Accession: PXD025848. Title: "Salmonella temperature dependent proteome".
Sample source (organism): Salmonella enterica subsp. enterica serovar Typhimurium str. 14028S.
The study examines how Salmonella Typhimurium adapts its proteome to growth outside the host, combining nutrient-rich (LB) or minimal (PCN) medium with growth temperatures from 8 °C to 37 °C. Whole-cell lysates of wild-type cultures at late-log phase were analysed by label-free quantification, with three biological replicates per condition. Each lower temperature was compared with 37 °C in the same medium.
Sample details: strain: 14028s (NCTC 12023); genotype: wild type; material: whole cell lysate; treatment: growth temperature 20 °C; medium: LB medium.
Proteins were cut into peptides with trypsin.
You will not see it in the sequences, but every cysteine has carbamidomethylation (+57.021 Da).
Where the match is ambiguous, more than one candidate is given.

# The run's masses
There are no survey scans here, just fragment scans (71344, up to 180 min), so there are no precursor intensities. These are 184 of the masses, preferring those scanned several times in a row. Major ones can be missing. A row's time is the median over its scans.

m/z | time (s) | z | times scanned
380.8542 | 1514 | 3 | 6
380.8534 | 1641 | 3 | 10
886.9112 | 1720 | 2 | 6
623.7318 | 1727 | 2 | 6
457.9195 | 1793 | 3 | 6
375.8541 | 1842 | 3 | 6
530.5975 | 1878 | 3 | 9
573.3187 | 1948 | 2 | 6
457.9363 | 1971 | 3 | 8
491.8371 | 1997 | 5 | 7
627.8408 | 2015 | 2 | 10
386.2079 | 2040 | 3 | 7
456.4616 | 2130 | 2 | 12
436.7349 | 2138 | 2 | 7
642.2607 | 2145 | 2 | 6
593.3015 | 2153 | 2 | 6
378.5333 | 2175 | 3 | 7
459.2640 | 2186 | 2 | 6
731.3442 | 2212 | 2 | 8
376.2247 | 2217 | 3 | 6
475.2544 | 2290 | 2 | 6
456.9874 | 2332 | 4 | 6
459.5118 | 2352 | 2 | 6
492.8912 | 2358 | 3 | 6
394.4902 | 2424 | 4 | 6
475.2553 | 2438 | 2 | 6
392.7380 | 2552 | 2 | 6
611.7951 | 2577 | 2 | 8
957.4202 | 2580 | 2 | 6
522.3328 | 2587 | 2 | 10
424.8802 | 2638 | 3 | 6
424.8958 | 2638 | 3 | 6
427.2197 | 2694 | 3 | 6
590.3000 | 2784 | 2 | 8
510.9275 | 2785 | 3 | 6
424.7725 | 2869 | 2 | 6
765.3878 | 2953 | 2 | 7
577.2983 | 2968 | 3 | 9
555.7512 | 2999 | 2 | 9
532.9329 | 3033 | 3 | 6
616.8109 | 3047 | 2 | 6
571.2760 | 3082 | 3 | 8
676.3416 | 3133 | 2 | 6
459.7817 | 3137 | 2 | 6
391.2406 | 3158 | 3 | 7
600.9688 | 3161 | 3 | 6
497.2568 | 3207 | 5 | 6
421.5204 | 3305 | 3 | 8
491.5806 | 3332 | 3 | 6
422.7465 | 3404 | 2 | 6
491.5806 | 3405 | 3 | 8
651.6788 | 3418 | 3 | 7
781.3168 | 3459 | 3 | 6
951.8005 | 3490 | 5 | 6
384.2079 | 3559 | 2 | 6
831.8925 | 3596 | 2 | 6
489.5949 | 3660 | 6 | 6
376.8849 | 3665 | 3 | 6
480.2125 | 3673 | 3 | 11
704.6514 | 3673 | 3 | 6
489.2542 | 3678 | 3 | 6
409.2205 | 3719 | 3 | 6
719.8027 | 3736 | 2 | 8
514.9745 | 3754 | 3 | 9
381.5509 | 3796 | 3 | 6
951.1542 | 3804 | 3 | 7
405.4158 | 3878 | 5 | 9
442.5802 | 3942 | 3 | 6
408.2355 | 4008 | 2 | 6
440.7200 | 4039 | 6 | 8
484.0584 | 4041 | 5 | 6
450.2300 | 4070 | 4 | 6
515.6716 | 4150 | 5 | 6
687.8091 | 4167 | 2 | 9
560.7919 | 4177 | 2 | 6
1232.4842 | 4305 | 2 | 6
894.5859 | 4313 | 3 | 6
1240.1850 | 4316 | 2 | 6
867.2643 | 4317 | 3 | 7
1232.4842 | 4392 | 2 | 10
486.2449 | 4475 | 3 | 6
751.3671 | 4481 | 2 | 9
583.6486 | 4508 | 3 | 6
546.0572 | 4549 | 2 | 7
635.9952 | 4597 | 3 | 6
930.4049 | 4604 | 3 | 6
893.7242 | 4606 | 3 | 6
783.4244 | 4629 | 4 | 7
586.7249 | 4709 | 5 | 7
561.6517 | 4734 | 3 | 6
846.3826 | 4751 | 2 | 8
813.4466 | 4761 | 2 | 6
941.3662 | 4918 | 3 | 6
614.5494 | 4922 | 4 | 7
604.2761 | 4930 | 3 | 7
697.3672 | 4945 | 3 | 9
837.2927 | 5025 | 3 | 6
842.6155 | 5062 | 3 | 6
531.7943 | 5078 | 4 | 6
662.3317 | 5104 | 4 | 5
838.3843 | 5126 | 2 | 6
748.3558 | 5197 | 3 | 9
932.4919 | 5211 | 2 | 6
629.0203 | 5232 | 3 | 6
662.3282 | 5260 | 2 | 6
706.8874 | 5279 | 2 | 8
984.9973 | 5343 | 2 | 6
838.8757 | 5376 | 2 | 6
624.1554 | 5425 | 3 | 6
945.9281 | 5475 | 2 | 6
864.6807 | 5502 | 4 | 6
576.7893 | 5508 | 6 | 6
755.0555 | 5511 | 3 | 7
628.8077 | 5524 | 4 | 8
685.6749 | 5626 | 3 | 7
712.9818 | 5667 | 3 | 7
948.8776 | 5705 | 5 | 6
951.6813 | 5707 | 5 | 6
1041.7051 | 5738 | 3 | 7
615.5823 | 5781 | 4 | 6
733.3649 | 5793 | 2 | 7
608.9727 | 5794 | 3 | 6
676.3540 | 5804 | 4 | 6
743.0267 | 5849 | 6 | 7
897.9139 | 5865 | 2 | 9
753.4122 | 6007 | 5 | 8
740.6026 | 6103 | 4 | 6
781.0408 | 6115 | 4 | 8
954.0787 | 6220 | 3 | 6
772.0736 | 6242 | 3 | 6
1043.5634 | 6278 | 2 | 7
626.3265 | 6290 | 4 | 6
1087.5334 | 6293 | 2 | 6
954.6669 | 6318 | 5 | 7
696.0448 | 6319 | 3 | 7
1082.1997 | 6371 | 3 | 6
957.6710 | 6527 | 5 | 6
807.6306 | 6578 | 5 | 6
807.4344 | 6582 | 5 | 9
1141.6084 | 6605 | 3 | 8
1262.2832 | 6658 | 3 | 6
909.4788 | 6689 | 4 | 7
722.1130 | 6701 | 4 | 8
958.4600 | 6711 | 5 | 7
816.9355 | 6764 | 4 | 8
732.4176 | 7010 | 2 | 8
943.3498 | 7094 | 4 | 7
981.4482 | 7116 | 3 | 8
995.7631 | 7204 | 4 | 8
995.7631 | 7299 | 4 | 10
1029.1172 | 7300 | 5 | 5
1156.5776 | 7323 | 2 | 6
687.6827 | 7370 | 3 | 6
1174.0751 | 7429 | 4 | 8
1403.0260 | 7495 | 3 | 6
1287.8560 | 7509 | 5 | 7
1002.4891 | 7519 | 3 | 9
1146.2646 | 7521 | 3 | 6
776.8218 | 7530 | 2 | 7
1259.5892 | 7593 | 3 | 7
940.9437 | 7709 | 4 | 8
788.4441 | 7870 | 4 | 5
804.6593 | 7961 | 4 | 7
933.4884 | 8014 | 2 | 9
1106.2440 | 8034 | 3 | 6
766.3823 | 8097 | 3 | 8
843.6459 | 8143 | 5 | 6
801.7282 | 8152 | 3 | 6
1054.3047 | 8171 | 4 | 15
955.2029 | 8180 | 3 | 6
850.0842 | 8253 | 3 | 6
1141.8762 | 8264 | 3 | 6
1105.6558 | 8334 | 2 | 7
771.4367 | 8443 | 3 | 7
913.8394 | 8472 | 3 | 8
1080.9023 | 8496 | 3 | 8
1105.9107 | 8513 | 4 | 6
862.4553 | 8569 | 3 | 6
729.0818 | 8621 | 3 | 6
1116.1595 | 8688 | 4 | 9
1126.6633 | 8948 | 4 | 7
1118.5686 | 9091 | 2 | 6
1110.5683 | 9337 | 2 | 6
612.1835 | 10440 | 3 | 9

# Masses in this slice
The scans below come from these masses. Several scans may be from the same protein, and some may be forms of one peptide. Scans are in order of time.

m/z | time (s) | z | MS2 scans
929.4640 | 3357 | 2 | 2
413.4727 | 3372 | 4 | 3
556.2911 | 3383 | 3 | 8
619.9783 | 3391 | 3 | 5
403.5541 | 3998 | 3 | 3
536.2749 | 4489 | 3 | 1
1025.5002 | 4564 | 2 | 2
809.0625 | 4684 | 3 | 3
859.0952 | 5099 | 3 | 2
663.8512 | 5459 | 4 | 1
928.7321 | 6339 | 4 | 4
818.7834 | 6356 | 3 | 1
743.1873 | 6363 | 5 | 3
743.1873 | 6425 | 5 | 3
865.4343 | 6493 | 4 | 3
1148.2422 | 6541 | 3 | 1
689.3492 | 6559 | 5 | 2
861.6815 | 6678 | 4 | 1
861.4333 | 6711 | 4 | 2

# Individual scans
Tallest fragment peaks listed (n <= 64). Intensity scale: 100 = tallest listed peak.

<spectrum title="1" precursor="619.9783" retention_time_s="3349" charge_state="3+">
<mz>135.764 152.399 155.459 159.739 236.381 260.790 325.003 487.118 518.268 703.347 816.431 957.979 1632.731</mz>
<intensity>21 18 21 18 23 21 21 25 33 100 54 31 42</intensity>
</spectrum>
Ranked matches: {"SQQQNLQSQLNANTQR": "60%"}
Explained peaks: y4 (518.268), y6 (703.347), y7 (816.431)

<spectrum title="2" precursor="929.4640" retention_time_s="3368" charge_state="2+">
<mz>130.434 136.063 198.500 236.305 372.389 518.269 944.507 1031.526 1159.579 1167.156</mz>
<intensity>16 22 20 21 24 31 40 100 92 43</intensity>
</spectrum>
Ranked matches: {"SQQQNLQSQLNANTQR": "90%"}
Explained peaks: y4 (518.269), y8 (944.507), y9 (1031.526), y10 (1159.579)

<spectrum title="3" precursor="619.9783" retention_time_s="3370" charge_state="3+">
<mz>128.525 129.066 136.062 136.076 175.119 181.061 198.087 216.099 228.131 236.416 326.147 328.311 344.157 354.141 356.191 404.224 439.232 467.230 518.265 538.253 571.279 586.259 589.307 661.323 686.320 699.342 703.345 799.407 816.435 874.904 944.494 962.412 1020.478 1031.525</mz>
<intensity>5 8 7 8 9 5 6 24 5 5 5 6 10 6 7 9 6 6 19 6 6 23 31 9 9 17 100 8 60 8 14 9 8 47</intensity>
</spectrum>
The same neutral mass as scan 2, at another charge and at about the same time. Shared peaks include that scan's y4, y8 and y9.
Ranked matches: {"SQQQNLQSQLNANTQR": "99%"}
Explained peaks: y1 (175.119), b2-H2O (198.087), b2 (216.099), b3-H2O (326.147), b3 (344.157), internal QNL (356.191), y3 (404.224), y4 (518.265), b5 (586.259), y5 (589.307), y6-NH3 (686.320), b6 (699.342), y6 (703.345), y7-NH3 (799.407), y7 (816.435), y8 (944.494), y9 (1031.525)

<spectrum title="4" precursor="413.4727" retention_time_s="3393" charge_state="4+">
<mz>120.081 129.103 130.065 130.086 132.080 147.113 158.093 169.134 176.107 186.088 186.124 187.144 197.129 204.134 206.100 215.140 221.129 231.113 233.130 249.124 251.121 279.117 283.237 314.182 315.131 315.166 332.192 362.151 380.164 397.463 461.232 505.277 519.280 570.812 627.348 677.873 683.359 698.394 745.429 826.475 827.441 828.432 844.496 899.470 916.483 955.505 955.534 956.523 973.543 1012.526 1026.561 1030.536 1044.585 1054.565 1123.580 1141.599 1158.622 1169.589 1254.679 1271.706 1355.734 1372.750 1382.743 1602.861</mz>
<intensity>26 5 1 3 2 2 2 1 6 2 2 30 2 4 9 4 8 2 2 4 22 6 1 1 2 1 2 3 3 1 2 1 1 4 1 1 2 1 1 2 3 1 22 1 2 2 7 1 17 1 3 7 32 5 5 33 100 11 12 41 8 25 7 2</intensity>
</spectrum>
Ranked matches: {"MFTINAEVRKEQGK": "99%"}
Explained peaks: immonium F (120.081), y1-H2O (129.103), y1-NH3 (130.086), y1 (147.113), internal NA-CO (158.093), internal NA (186.088), y2-H2O (186.124), internal TI-CO (187.144), internal TI-H2O (197.129), y2 (204.134), internal TI (215.140), internal FT-CO (221.129), internal FT-H2O (231.113), internal FT (249.124), a2 (251.121), b2 (279.117), y3-H2O (314.182), internal NAE (315.131), y3-NH3 (315.166), y3 (332.192), b3-H2O (362.151), b3 (380.164), y4 (461.232), y10-H2O(2+) (570.812), y11-H2O(2+) (627.348), y12-H2O(2+) (677.873), y6 (745.429), y7 (844.496), y8-H2O (955.534), y8-NH3 (956.523), y8 (973.543), y9-H2O (1026.561), y9 (1044.585), y10-NH3 (1141.599), y10 (1158.622), y11-NH3 (1254.679), y11 (1271.706), y12-NH3 (1355.734), y12 (1372.750)

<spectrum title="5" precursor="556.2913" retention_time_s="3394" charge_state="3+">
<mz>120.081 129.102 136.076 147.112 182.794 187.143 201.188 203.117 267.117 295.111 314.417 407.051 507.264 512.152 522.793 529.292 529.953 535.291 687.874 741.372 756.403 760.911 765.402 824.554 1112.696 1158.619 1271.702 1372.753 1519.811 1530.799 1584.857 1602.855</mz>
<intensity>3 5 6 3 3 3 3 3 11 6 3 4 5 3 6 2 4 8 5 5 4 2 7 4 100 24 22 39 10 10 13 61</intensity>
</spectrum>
Against scan 4, the neutral mass is about 15.99 Da heavier. Recurring here: that scan's y1, y10, y11 and y12. Moved by the same mass: scan 4's b2 to 295.111.
Ranked matches: {"M(ox)FTINAEVRKEQGK": "90%"}
Explained peaks: immonium F (120.081), y1-H2O (129.102), y1 (147.112), a2 (267.117), b2 (295.111), y9(2+) (522.793), y10 (1158.619), y11 (1271.702), y12 (1372.753), y13 (1519.811)

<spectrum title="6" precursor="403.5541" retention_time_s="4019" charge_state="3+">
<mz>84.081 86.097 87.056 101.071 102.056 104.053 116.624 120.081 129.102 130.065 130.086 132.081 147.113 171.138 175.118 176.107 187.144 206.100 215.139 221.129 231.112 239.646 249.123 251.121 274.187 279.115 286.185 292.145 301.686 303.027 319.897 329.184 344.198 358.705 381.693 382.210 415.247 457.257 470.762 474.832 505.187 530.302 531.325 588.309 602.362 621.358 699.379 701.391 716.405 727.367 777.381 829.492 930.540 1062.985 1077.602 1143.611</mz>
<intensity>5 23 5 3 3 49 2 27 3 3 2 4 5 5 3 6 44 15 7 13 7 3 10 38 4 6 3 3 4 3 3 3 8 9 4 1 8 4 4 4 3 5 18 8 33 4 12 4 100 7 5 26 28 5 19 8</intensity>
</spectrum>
Against scan 4, the neutral mass is about 442.22 Da lighter. The peaks in common include scan 4's b2 and y1. Moved by the same mass: scan 4's y8 to 531.325 (y4 here), y9 to 602.362 (y5 here), y10 to 716.405 (y6 here), y11 to 829.492 (y7 here), y12 to 930.540 (y8 here).
Ranked matches: {"MFTINAEVRK": "99%"}
Explained peaks: immonium K-NH3 (84.081), immonium L/I (86.097), immonium N (87.056), immonium E (102.056), immonium M (104.053), immonium F (120.081), y1-H2O (129.102), y1-NH3 (130.086), y1 (147.113), internal TI-CO (187.144), internal TI (215.139), internal FT-CO (221.129), internal FT-H2O (231.112), internal FT (249.123), a2 (251.121), b2 (279.115), y2-NH3 (286.185), y5(2+) (301.686), internal TIN (329.184), y6(2+) (358.705), y7(2+) (415.247), y8-NH3(2+) (457.257), y9-H2O(2+) (530.302), y4 (531.325), y5 (602.362), y6-NH3 (699.379), y6 (716.405), y7 (829.492), y8 (930.540), y9 (1077.602)

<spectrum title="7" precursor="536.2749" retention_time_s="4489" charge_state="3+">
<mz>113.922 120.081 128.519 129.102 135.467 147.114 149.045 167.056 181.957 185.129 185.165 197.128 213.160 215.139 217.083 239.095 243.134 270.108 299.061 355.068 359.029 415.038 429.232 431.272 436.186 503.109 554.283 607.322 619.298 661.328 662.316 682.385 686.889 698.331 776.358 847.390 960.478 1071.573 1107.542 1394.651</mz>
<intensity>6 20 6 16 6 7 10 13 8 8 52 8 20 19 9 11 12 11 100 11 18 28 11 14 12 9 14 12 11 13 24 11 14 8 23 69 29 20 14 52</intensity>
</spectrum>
Ranked matches: {"VIASEFLADDDQRK": "99%"}
Explained peaks: immonium F (120.081), y1-H2O (129.102), y1 (147.114), internal IA (185.129), a2 (185.165), b2 (213.160), internal SE (217.083), y3 (431.272), y9(2+) (554.283), y5 (661.328), y11(2+) (662.316), y6 (776.358), y7 (847.390), y8 (960.478), y9 (1107.542), y12 (1394.651)

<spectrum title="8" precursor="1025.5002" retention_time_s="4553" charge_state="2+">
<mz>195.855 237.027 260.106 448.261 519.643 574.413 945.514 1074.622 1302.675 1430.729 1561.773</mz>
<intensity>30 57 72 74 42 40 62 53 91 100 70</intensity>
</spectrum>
Ranked matches: {"MQTQMQTQQIQQQGMLK": "90%"}
Explained peaks: b2 (260.106), y4 (448.261), y8 (945.514), y11 (1302.675), y12 (1430.729), y13 (1561.773)

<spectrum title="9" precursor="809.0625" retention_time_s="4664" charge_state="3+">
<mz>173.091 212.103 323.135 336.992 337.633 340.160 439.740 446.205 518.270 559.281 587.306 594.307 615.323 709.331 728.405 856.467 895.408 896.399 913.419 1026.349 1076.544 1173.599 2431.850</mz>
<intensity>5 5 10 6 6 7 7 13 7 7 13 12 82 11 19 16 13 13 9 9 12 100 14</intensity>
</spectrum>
Ranked matches: {"QPINTMNNPNQPGYQIPSQQR": "90%"}
Explained peaks: internal NP (212.103), internal PNQ (340.160), internal QPGY (446.205), y4 (518.270), y10(2+) (587.306), y5 (615.323), y6 (728.405), y7 (856.467), b8-H2O (895.408), b8-NH3 (896.399), b8 (913.419), y9 (1076.544), y10 (1173.599)

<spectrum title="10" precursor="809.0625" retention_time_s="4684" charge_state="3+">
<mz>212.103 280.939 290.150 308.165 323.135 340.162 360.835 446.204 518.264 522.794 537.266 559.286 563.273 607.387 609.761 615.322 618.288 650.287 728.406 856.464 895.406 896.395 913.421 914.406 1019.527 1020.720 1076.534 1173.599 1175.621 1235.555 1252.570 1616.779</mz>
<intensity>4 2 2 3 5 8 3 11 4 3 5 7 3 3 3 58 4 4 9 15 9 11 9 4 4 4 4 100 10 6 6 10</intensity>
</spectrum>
The same precursor as scan 9 and at about the same time. Recurring here: that scan's b8, y4, y5, y6, y7 and y10.
Ranked matches: {"QPINTMNNPNQPGYQIPSQQR": "90%"}
Explained peaks: internal NP (212.103), y5(2+) (308.165), internal PNQ (340.162), internal QPGY (446.204), y4 (518.264), b5-NH3 (537.266), internal PGYQI (559.286), y5 (615.322), y6 (728.406), y7 (856.464), b8-H2O (895.406), b8-NH3 (896.395), b8 (913.421), y8 (1019.527), y10 (1173.599), b11-NH3 (1235.555), b11 (1252.570)

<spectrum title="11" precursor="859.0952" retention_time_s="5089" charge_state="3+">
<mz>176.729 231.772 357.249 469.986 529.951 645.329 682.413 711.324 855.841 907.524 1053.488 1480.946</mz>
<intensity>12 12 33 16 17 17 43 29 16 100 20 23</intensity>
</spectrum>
Ranked matches: {"MLNHSQPMLQQDSGTPQPDIPLK": "60%"}
Explained peaks: y3 (357.249), y6 (682.413), b6 (711.324), y8 (907.524)

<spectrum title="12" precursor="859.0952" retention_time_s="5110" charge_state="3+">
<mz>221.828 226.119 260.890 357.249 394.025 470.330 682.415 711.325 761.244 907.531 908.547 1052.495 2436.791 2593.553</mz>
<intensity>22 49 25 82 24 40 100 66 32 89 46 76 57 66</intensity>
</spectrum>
Ranked matches: {"MLNHSQPMLQQDSGTPQPDIPLK": "90%"}
Explained peaks: internal QP (226.119), y3 (357.249), y4 (470.330), y6 (682.415), b6 (711.325), y8 (907.531), b9 (1052.495)

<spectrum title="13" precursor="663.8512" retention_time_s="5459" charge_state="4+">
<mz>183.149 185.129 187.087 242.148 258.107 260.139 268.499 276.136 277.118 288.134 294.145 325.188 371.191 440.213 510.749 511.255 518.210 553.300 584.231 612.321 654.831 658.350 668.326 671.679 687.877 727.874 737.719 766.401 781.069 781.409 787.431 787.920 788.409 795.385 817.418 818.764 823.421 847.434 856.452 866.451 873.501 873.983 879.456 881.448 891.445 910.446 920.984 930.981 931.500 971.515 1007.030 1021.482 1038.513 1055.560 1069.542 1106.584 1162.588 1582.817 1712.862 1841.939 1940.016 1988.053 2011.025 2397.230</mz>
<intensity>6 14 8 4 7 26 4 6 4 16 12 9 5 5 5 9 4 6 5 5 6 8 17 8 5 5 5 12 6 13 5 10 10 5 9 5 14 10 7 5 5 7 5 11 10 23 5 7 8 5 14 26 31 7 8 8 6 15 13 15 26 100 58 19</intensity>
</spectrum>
Ranked matches: {"LAAGETVAVEHAEPVYLRNEVAWK": "90%"}
Explained peaks: b2 (185.129), internal AGE (258.107), y11(2+) (687.877), y19(3+) (737.719), y13(2+) (787.920), y22(3+) (823.421), y14-H2O(2+) (847.434), y14(2+) (856.452), y15(2+) (920.984), y18(2+) (1055.560), y16 (1940.016), y17 (2011.025), y21 (2397.230)

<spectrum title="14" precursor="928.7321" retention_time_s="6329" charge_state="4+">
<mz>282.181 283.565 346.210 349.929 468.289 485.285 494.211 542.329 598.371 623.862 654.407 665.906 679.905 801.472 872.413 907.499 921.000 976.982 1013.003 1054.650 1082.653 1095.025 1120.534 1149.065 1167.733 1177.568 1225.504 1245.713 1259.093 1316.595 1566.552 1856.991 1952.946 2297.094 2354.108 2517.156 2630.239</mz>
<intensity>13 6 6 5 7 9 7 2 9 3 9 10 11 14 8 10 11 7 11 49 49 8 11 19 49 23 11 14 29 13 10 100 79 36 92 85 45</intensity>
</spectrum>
Ranked matches: {"LRAANKFPAIIYGGSEAPIAIELDHDQVMNMQAK": "90%"}
Explained peaks: internal PAI (282.181), y3 (346.210), b9(2+) (485.285), b11(2+) (598.371), b6 (654.407), b12(2+) (679.905), b7 (801.472), y17(2+) (976.982), a10 (1054.650), b10 (1082.653), y20(2+) (1120.534), y21(2+) (1149.065), y22(2+) (1177.568), y23(2+) (1259.093), y11 (1316.595), b18 (1856.991), y17 (1952.946), y21 (2297.094), y22 (2354.108), y23 (2517.156), y24 (2630.239)

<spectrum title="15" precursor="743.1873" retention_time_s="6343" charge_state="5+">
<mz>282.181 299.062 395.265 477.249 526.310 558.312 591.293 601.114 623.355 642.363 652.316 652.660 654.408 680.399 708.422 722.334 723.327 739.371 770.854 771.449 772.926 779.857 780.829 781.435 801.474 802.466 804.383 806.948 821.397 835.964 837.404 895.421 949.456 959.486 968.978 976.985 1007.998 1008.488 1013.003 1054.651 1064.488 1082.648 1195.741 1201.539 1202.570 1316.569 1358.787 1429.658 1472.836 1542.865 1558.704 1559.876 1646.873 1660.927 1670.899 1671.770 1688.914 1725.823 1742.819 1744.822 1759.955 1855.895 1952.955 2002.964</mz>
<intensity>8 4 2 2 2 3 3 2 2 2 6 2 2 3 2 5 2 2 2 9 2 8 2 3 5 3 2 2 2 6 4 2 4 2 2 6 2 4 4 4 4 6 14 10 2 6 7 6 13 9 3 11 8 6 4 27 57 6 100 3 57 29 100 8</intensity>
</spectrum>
The same neutral mass as scan 14, at another charge and at about the same time. The peaks in common include that scan's b6, b7, b10, y11, y17 and y17(2+).
Ranked matches: {"LRAANKFPAIIYGGSEAPIAIELDHDQVMNMQAK": "99%"}
Explained peaks: internal PAI (282.181), internal PAII (395.265), y4 (477.249), b5 (526.310), y5 (591.293), b6 (654.408), b13(2+) (708.422), y6 (722.334), y13-H2O(2+) (770.854), y13(2+) (779.857), b7 (801.474), y7-NH3 (804.383), y7 (821.397), b16-H2O(2+) (835.964), y8 (949.456), y17(2+) (976.985), a10 (1054.651), y9 (1064.488), b10 (1082.648), b11 (1195.741), y10 (1201.539), y11 (1316.569), b12 (1358.787), y12 (1429.658), b14 (1472.836), y13 (1558.704), b15 (1559.876), a16 (1660.927), b16-H2O (1670.899), y14 (1671.770), b16 (1688.914), y15 (1742.819), b17 (1759.955), y16 (1855.895), y17 (1952.955)

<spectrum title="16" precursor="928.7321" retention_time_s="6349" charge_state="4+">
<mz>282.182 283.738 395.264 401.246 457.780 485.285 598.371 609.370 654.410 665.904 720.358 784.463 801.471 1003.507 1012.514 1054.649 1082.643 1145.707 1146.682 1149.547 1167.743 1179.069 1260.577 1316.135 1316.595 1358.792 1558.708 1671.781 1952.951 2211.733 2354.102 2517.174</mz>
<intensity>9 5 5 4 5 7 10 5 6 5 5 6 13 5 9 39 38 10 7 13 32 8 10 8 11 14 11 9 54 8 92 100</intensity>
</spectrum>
Same precursor as scan 14 and at about the same time. Shared peaks include scan 14's b7, b9(2+), b10, b11(2+), y11, y17, y22 and y23.
Ranked matches: {"LRAANKFPAIIYGGSEAPIAIELDHDQVMNMQAK": "90%"}
Explained peaks: internal PAI (282.182), internal PAII (395.264), b7(2+) (401.246), b9(2+) (485.285), b11(2+) (598.371), b6 (654.410), b7 (801.471), y18-H2O(2+) (1003.507), y18(2+) (1012.514), a10 (1054.649), b10 (1082.643), y11 (1316.595), b12 (1358.792), y13 (1558.708), y14 (1671.781), y17 (1952.951), y22 (2354.102), y23 (2517.174)

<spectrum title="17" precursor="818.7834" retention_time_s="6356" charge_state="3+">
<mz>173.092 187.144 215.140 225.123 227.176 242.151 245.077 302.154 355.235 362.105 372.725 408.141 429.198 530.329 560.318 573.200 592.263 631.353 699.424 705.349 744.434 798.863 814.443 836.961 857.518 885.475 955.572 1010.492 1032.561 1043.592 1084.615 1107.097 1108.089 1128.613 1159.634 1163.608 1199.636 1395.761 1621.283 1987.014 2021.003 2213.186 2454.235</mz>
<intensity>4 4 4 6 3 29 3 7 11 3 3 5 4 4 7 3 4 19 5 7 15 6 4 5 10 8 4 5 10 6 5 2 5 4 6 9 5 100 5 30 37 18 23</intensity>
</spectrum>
Ranked matches: {"LQILADEYLPVDESGIPRQGLK": "90%"}
Explained peaks: b2-NH3 (225.123), internal IL (227.176), b2 (242.151), internal DE (245.077), b3 (355.235), internal DEY (408.141), internal LADE (429.198), y9 (955.572), y10 (1084.615), y20(2+) (1107.097), y11 (1199.636), y13 (1395.761), y18 (1987.014), y20 (2213.186)
Probably mixed in: TLESGRAVAFMMDDALLAGERAK [z=3] - b2 (215.140), y5 (560.318), y6 (631.353), y7 (744.434), b8 (814.443), y8 (857.518), b9 (885.475), y10 (1043.592)

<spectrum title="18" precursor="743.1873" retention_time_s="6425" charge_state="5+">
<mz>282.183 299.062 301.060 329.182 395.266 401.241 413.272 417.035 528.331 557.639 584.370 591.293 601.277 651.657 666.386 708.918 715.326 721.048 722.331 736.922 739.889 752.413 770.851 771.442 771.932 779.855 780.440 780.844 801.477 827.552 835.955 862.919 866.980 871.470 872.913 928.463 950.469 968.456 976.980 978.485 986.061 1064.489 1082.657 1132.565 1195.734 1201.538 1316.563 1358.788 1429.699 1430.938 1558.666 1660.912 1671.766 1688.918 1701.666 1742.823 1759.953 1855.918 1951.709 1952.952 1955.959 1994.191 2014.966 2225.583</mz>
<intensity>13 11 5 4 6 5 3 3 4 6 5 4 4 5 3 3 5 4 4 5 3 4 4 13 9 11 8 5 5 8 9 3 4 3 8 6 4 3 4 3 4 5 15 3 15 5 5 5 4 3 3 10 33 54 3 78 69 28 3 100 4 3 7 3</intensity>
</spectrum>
The same precursor as scan 15. Shared peaks include scan 15's y10, y11, y13(2+), y14, y15, y16, y17 and y17(2+).
Ranked matches: {"LRAANKFPAIIYGGSEAPIAIELDHDQVMNMQAK": "99%"}
Explained peaks: internal PAI (282.183), y3-NH3 (329.182), internal PAII (395.266), b7(2+) (401.241), y5 (591.293), y10(2+) (601.277), y17(3+) (651.657), y12(2+) (715.326), y6 (722.331), b14(2+) (736.922), y13-H2O(2+) (770.851), b15-H2O(2+) (771.442), b15-NH3(2+) (771.932), y13(2+) (779.855), b15(2+) (780.440), b7 (801.477), b16-H2O(2+) (835.955), y15-H2O(2+) (862.919), b17-H2O(2+) (871.470), y16(2+) (928.463), y17-NH3(2+) (968.456), y17(2+) (976.980), y9 (1064.489), b10 (1082.657), b11 (1195.734), y10 (1201.538), y11 (1316.563), b12 (1358.788), a16 (1660.912), y14 (1671.766), b16 (1688.918), y15 (1742.823), b17 (1759.953), y16 (1855.918), y17 (1952.952)

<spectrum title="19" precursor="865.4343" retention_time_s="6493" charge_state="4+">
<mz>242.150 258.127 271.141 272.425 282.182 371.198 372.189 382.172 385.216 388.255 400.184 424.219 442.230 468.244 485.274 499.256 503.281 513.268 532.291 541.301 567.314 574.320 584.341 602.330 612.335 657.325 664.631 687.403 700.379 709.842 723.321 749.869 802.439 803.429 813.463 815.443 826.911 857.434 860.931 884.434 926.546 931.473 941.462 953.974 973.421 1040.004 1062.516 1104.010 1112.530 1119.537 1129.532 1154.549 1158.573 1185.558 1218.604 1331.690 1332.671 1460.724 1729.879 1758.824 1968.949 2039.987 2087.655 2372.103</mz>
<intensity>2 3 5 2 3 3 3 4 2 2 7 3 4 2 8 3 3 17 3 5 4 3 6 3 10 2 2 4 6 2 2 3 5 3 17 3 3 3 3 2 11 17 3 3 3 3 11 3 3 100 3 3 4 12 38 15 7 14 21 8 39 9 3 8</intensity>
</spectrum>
Ranked matches: {"AANKFPAIIYGGSEAPIAIELDHDQVM(ox)NMQAK": "50%", "AANKFPAIIYGGSEAPIAIELDHDQVMNM(ox)QAK": "40%"}
Positional isomers that this scan does not fully resolve.
Explained peaks for the first candidate: internal PAI (282.182), b4 (385.216), b5 (532.291), b12(2+) (602.330), b7 (700.379), b8 (813.463), precursor-H2O(4+) (860.931), b9 (926.546), y20-H2O(2+) (1119.537), y22(2+) (1185.558), y15 (1758.824), y17 (1968.949), y18 (2039.987)
Probably mixed in: AAGAELVGMEDLADQIK [z=2] - b4 (271.141), y3 (388.255), b5 (400.184), y4 (503.281), b6 (513.268), y5 (574.320), b7 (612.335), y6 (687.403), y8 (931.473), y9 (1062.516), y11 (1218.604), y12 (1331.690), y13 (1460.724)

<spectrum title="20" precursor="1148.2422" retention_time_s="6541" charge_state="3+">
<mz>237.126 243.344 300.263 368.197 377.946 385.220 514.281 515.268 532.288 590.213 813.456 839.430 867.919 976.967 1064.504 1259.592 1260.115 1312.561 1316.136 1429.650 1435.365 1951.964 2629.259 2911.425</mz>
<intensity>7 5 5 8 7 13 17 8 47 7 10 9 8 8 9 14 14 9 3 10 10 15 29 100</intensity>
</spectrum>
Compared with scan 14, the neutral mass is about 269.19 Da lighter. The peaks in common include scan 14's y17(2+). Moved by the same mass: that scan's b6 to 385.220 (b4 here), b7 to 532.288 (b5 here), b10 to 813.456 (b8 here).
Ranked matches: {"AANKFPAIIYGGSEAPIAIELDHDQVMNMQAK": "60%"}
Explained peaks: b4-NH3 (368.197), b4 (385.220), b5-H2O (514.281), b5-NH3 (515.268), b5 (532.288), b8 (813.456), y17(2+) (976.967), y9 (1064.504), y12 (1429.650), y27 (2911.425)

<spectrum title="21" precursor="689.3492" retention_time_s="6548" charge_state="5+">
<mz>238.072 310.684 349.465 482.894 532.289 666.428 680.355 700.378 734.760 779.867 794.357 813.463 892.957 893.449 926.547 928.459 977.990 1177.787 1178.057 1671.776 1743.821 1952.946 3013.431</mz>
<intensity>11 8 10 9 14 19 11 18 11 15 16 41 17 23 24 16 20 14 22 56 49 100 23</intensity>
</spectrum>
Against scan 14, this peptide measures about 269.19 Da lighter. The peaks in common include that scan's y17. Moved by the same mass: that scan's b7 to 532.289 (b5 here), b10 to 813.463 (b8 here).
Ranked matches: {"AANKFPAIIYGGSEAPIAIELDHDQVMNMQAK": "90%"}
Explained peaks: b5 (532.289), b7 (700.378), b8 (813.463), b9 (926.547), y16(2+) (928.459), y14 (1671.776), y17 (1952.946)

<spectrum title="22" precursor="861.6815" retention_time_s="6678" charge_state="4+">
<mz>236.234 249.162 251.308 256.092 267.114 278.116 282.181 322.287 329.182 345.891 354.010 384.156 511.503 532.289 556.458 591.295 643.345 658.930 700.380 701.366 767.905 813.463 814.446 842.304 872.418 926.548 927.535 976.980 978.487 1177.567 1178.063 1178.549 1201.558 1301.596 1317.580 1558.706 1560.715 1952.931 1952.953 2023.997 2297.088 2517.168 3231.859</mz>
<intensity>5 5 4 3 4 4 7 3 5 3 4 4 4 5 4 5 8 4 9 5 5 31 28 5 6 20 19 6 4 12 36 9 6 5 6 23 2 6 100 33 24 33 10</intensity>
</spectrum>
Ranked matches: {"AANKFPAIIYGGSEAPIAIELDHDQVMNMQAK with an M+1 precursor": "45%"}
Explained peaks: internal YGG (278.116), internal PAI (282.181), y3-NH3 (329.182), b5 (532.289), y5 (591.295), b7 (700.380), b14-H2O(2+) (701.366), b8 (813.463), b9 (926.548), y17(2+) (976.980), y22(2+) (1177.567), y22(2+) isotope (1178.063), y10 (1201.558), y13 (1558.706), y17 (1952.953), y18 (2023.997), y21 (2297.088), y23 (2517.168)

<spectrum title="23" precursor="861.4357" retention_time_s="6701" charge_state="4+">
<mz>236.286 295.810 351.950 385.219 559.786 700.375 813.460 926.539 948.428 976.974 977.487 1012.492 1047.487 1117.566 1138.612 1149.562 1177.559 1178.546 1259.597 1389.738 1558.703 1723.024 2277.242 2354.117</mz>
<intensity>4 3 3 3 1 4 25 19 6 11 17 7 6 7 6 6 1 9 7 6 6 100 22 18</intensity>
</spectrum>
The same neutral mass as scan 21, in a different charge state, but 3 min later. Shared peaks include scan 21's b7, b8 and b9.
Ranked matches: {"AANKFPAIIYGGSEAPIAIELDHDQVMNMQAK": "90%"}
Explained peaks: b4 (385.219), b7 (700.375), b8 (813.460), b9 (926.539), y17(2+) (976.974), y18(2+) (1012.492), y22(2+) (1177.559), y13 (1558.703), y22 (2354.117)

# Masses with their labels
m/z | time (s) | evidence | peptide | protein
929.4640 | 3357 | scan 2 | SQQQNLQSQLNANTQR | yhhA
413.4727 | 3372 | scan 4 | MFTINAEVRKEQGK | rplY
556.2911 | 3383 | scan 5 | M(ox)FTINAEVRKEQGK | rplY
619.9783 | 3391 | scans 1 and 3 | SQQQNLQSQLNANTQR | yhhA
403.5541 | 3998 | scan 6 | MFTINAEVRK | rplY
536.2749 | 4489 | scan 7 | VIASEFLADDDQRK | galM
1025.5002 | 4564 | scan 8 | MQTQMQTQQIQQQGMLK | yhhA
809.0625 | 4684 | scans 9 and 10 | QPINTMNNPNQPGYQIPSQQR | yhhA
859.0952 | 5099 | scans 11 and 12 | MLNHSQPMLQQDSGTPQPDIPLK | yhhA
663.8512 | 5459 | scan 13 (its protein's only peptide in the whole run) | LAAGETVAVEHAEPVYLRNEVAWK | tsaB (rests on one peptide)
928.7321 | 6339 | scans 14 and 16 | LRAANKFPAIIYGGSEAPIAIELDHDQVMNMQAK | rplY
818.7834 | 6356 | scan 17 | LQILADEYLPVDESGIPRQGLK | galM
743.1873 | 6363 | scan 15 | LRAANKFPAIIYGGSEAPIAIELDHDQVMNMQAK | rplY
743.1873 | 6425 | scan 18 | LRAANKFPAIIYGGSEAPIAIELDHDQVMNMQAK | rplY
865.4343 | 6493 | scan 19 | AANKFPAIIYGGSEAPIAIELDHDQVM(ox)NMQAK (site uncertain) | rplY
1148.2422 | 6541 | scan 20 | AANKFPAIIYGGSEAPIAIELDHDQVMNMQAK (uncertain) | rplY, if the peptide is right
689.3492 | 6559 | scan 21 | AANKFPAIIYGGSEAPIAIELDHDQVMNMQAK | rplY
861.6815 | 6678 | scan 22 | AANKFPAIIYGGSEAPIAIELDHDQVMNMQAK with an M+1 precursor (only a guess) | rplY, if the peptide is right
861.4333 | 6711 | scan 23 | AANKFPAIIYGGSEAPIAIELDHDQVMNMQAK | rplY

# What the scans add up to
- Scans 2, 3, 8, 9, 10 and 12: 4 peptides of DUF2756 family protein (yhhA, A0A0F6B818). These scans cover residues 18-55, 64-79 and 112-134 of its 138 residues. Scans 1 and 11 may belong here too.
- Scans 4, 5, 6, 14, 15, 16, 18, 19, 21 and 23: 4 peptides of Large ribosomal subunit protein bL25 (rplY, Q7CQ71). These scans cover residues 1-14 and 20-53 of its 94 residues. Scans 20 and 22 may belong here too.
- Scans 7 and 17: 2 peptides of Aldose 1-epimerase (galM, A0A0F6AYS3). These scans cover residues 192-213 and 227-240 of its 346 residues.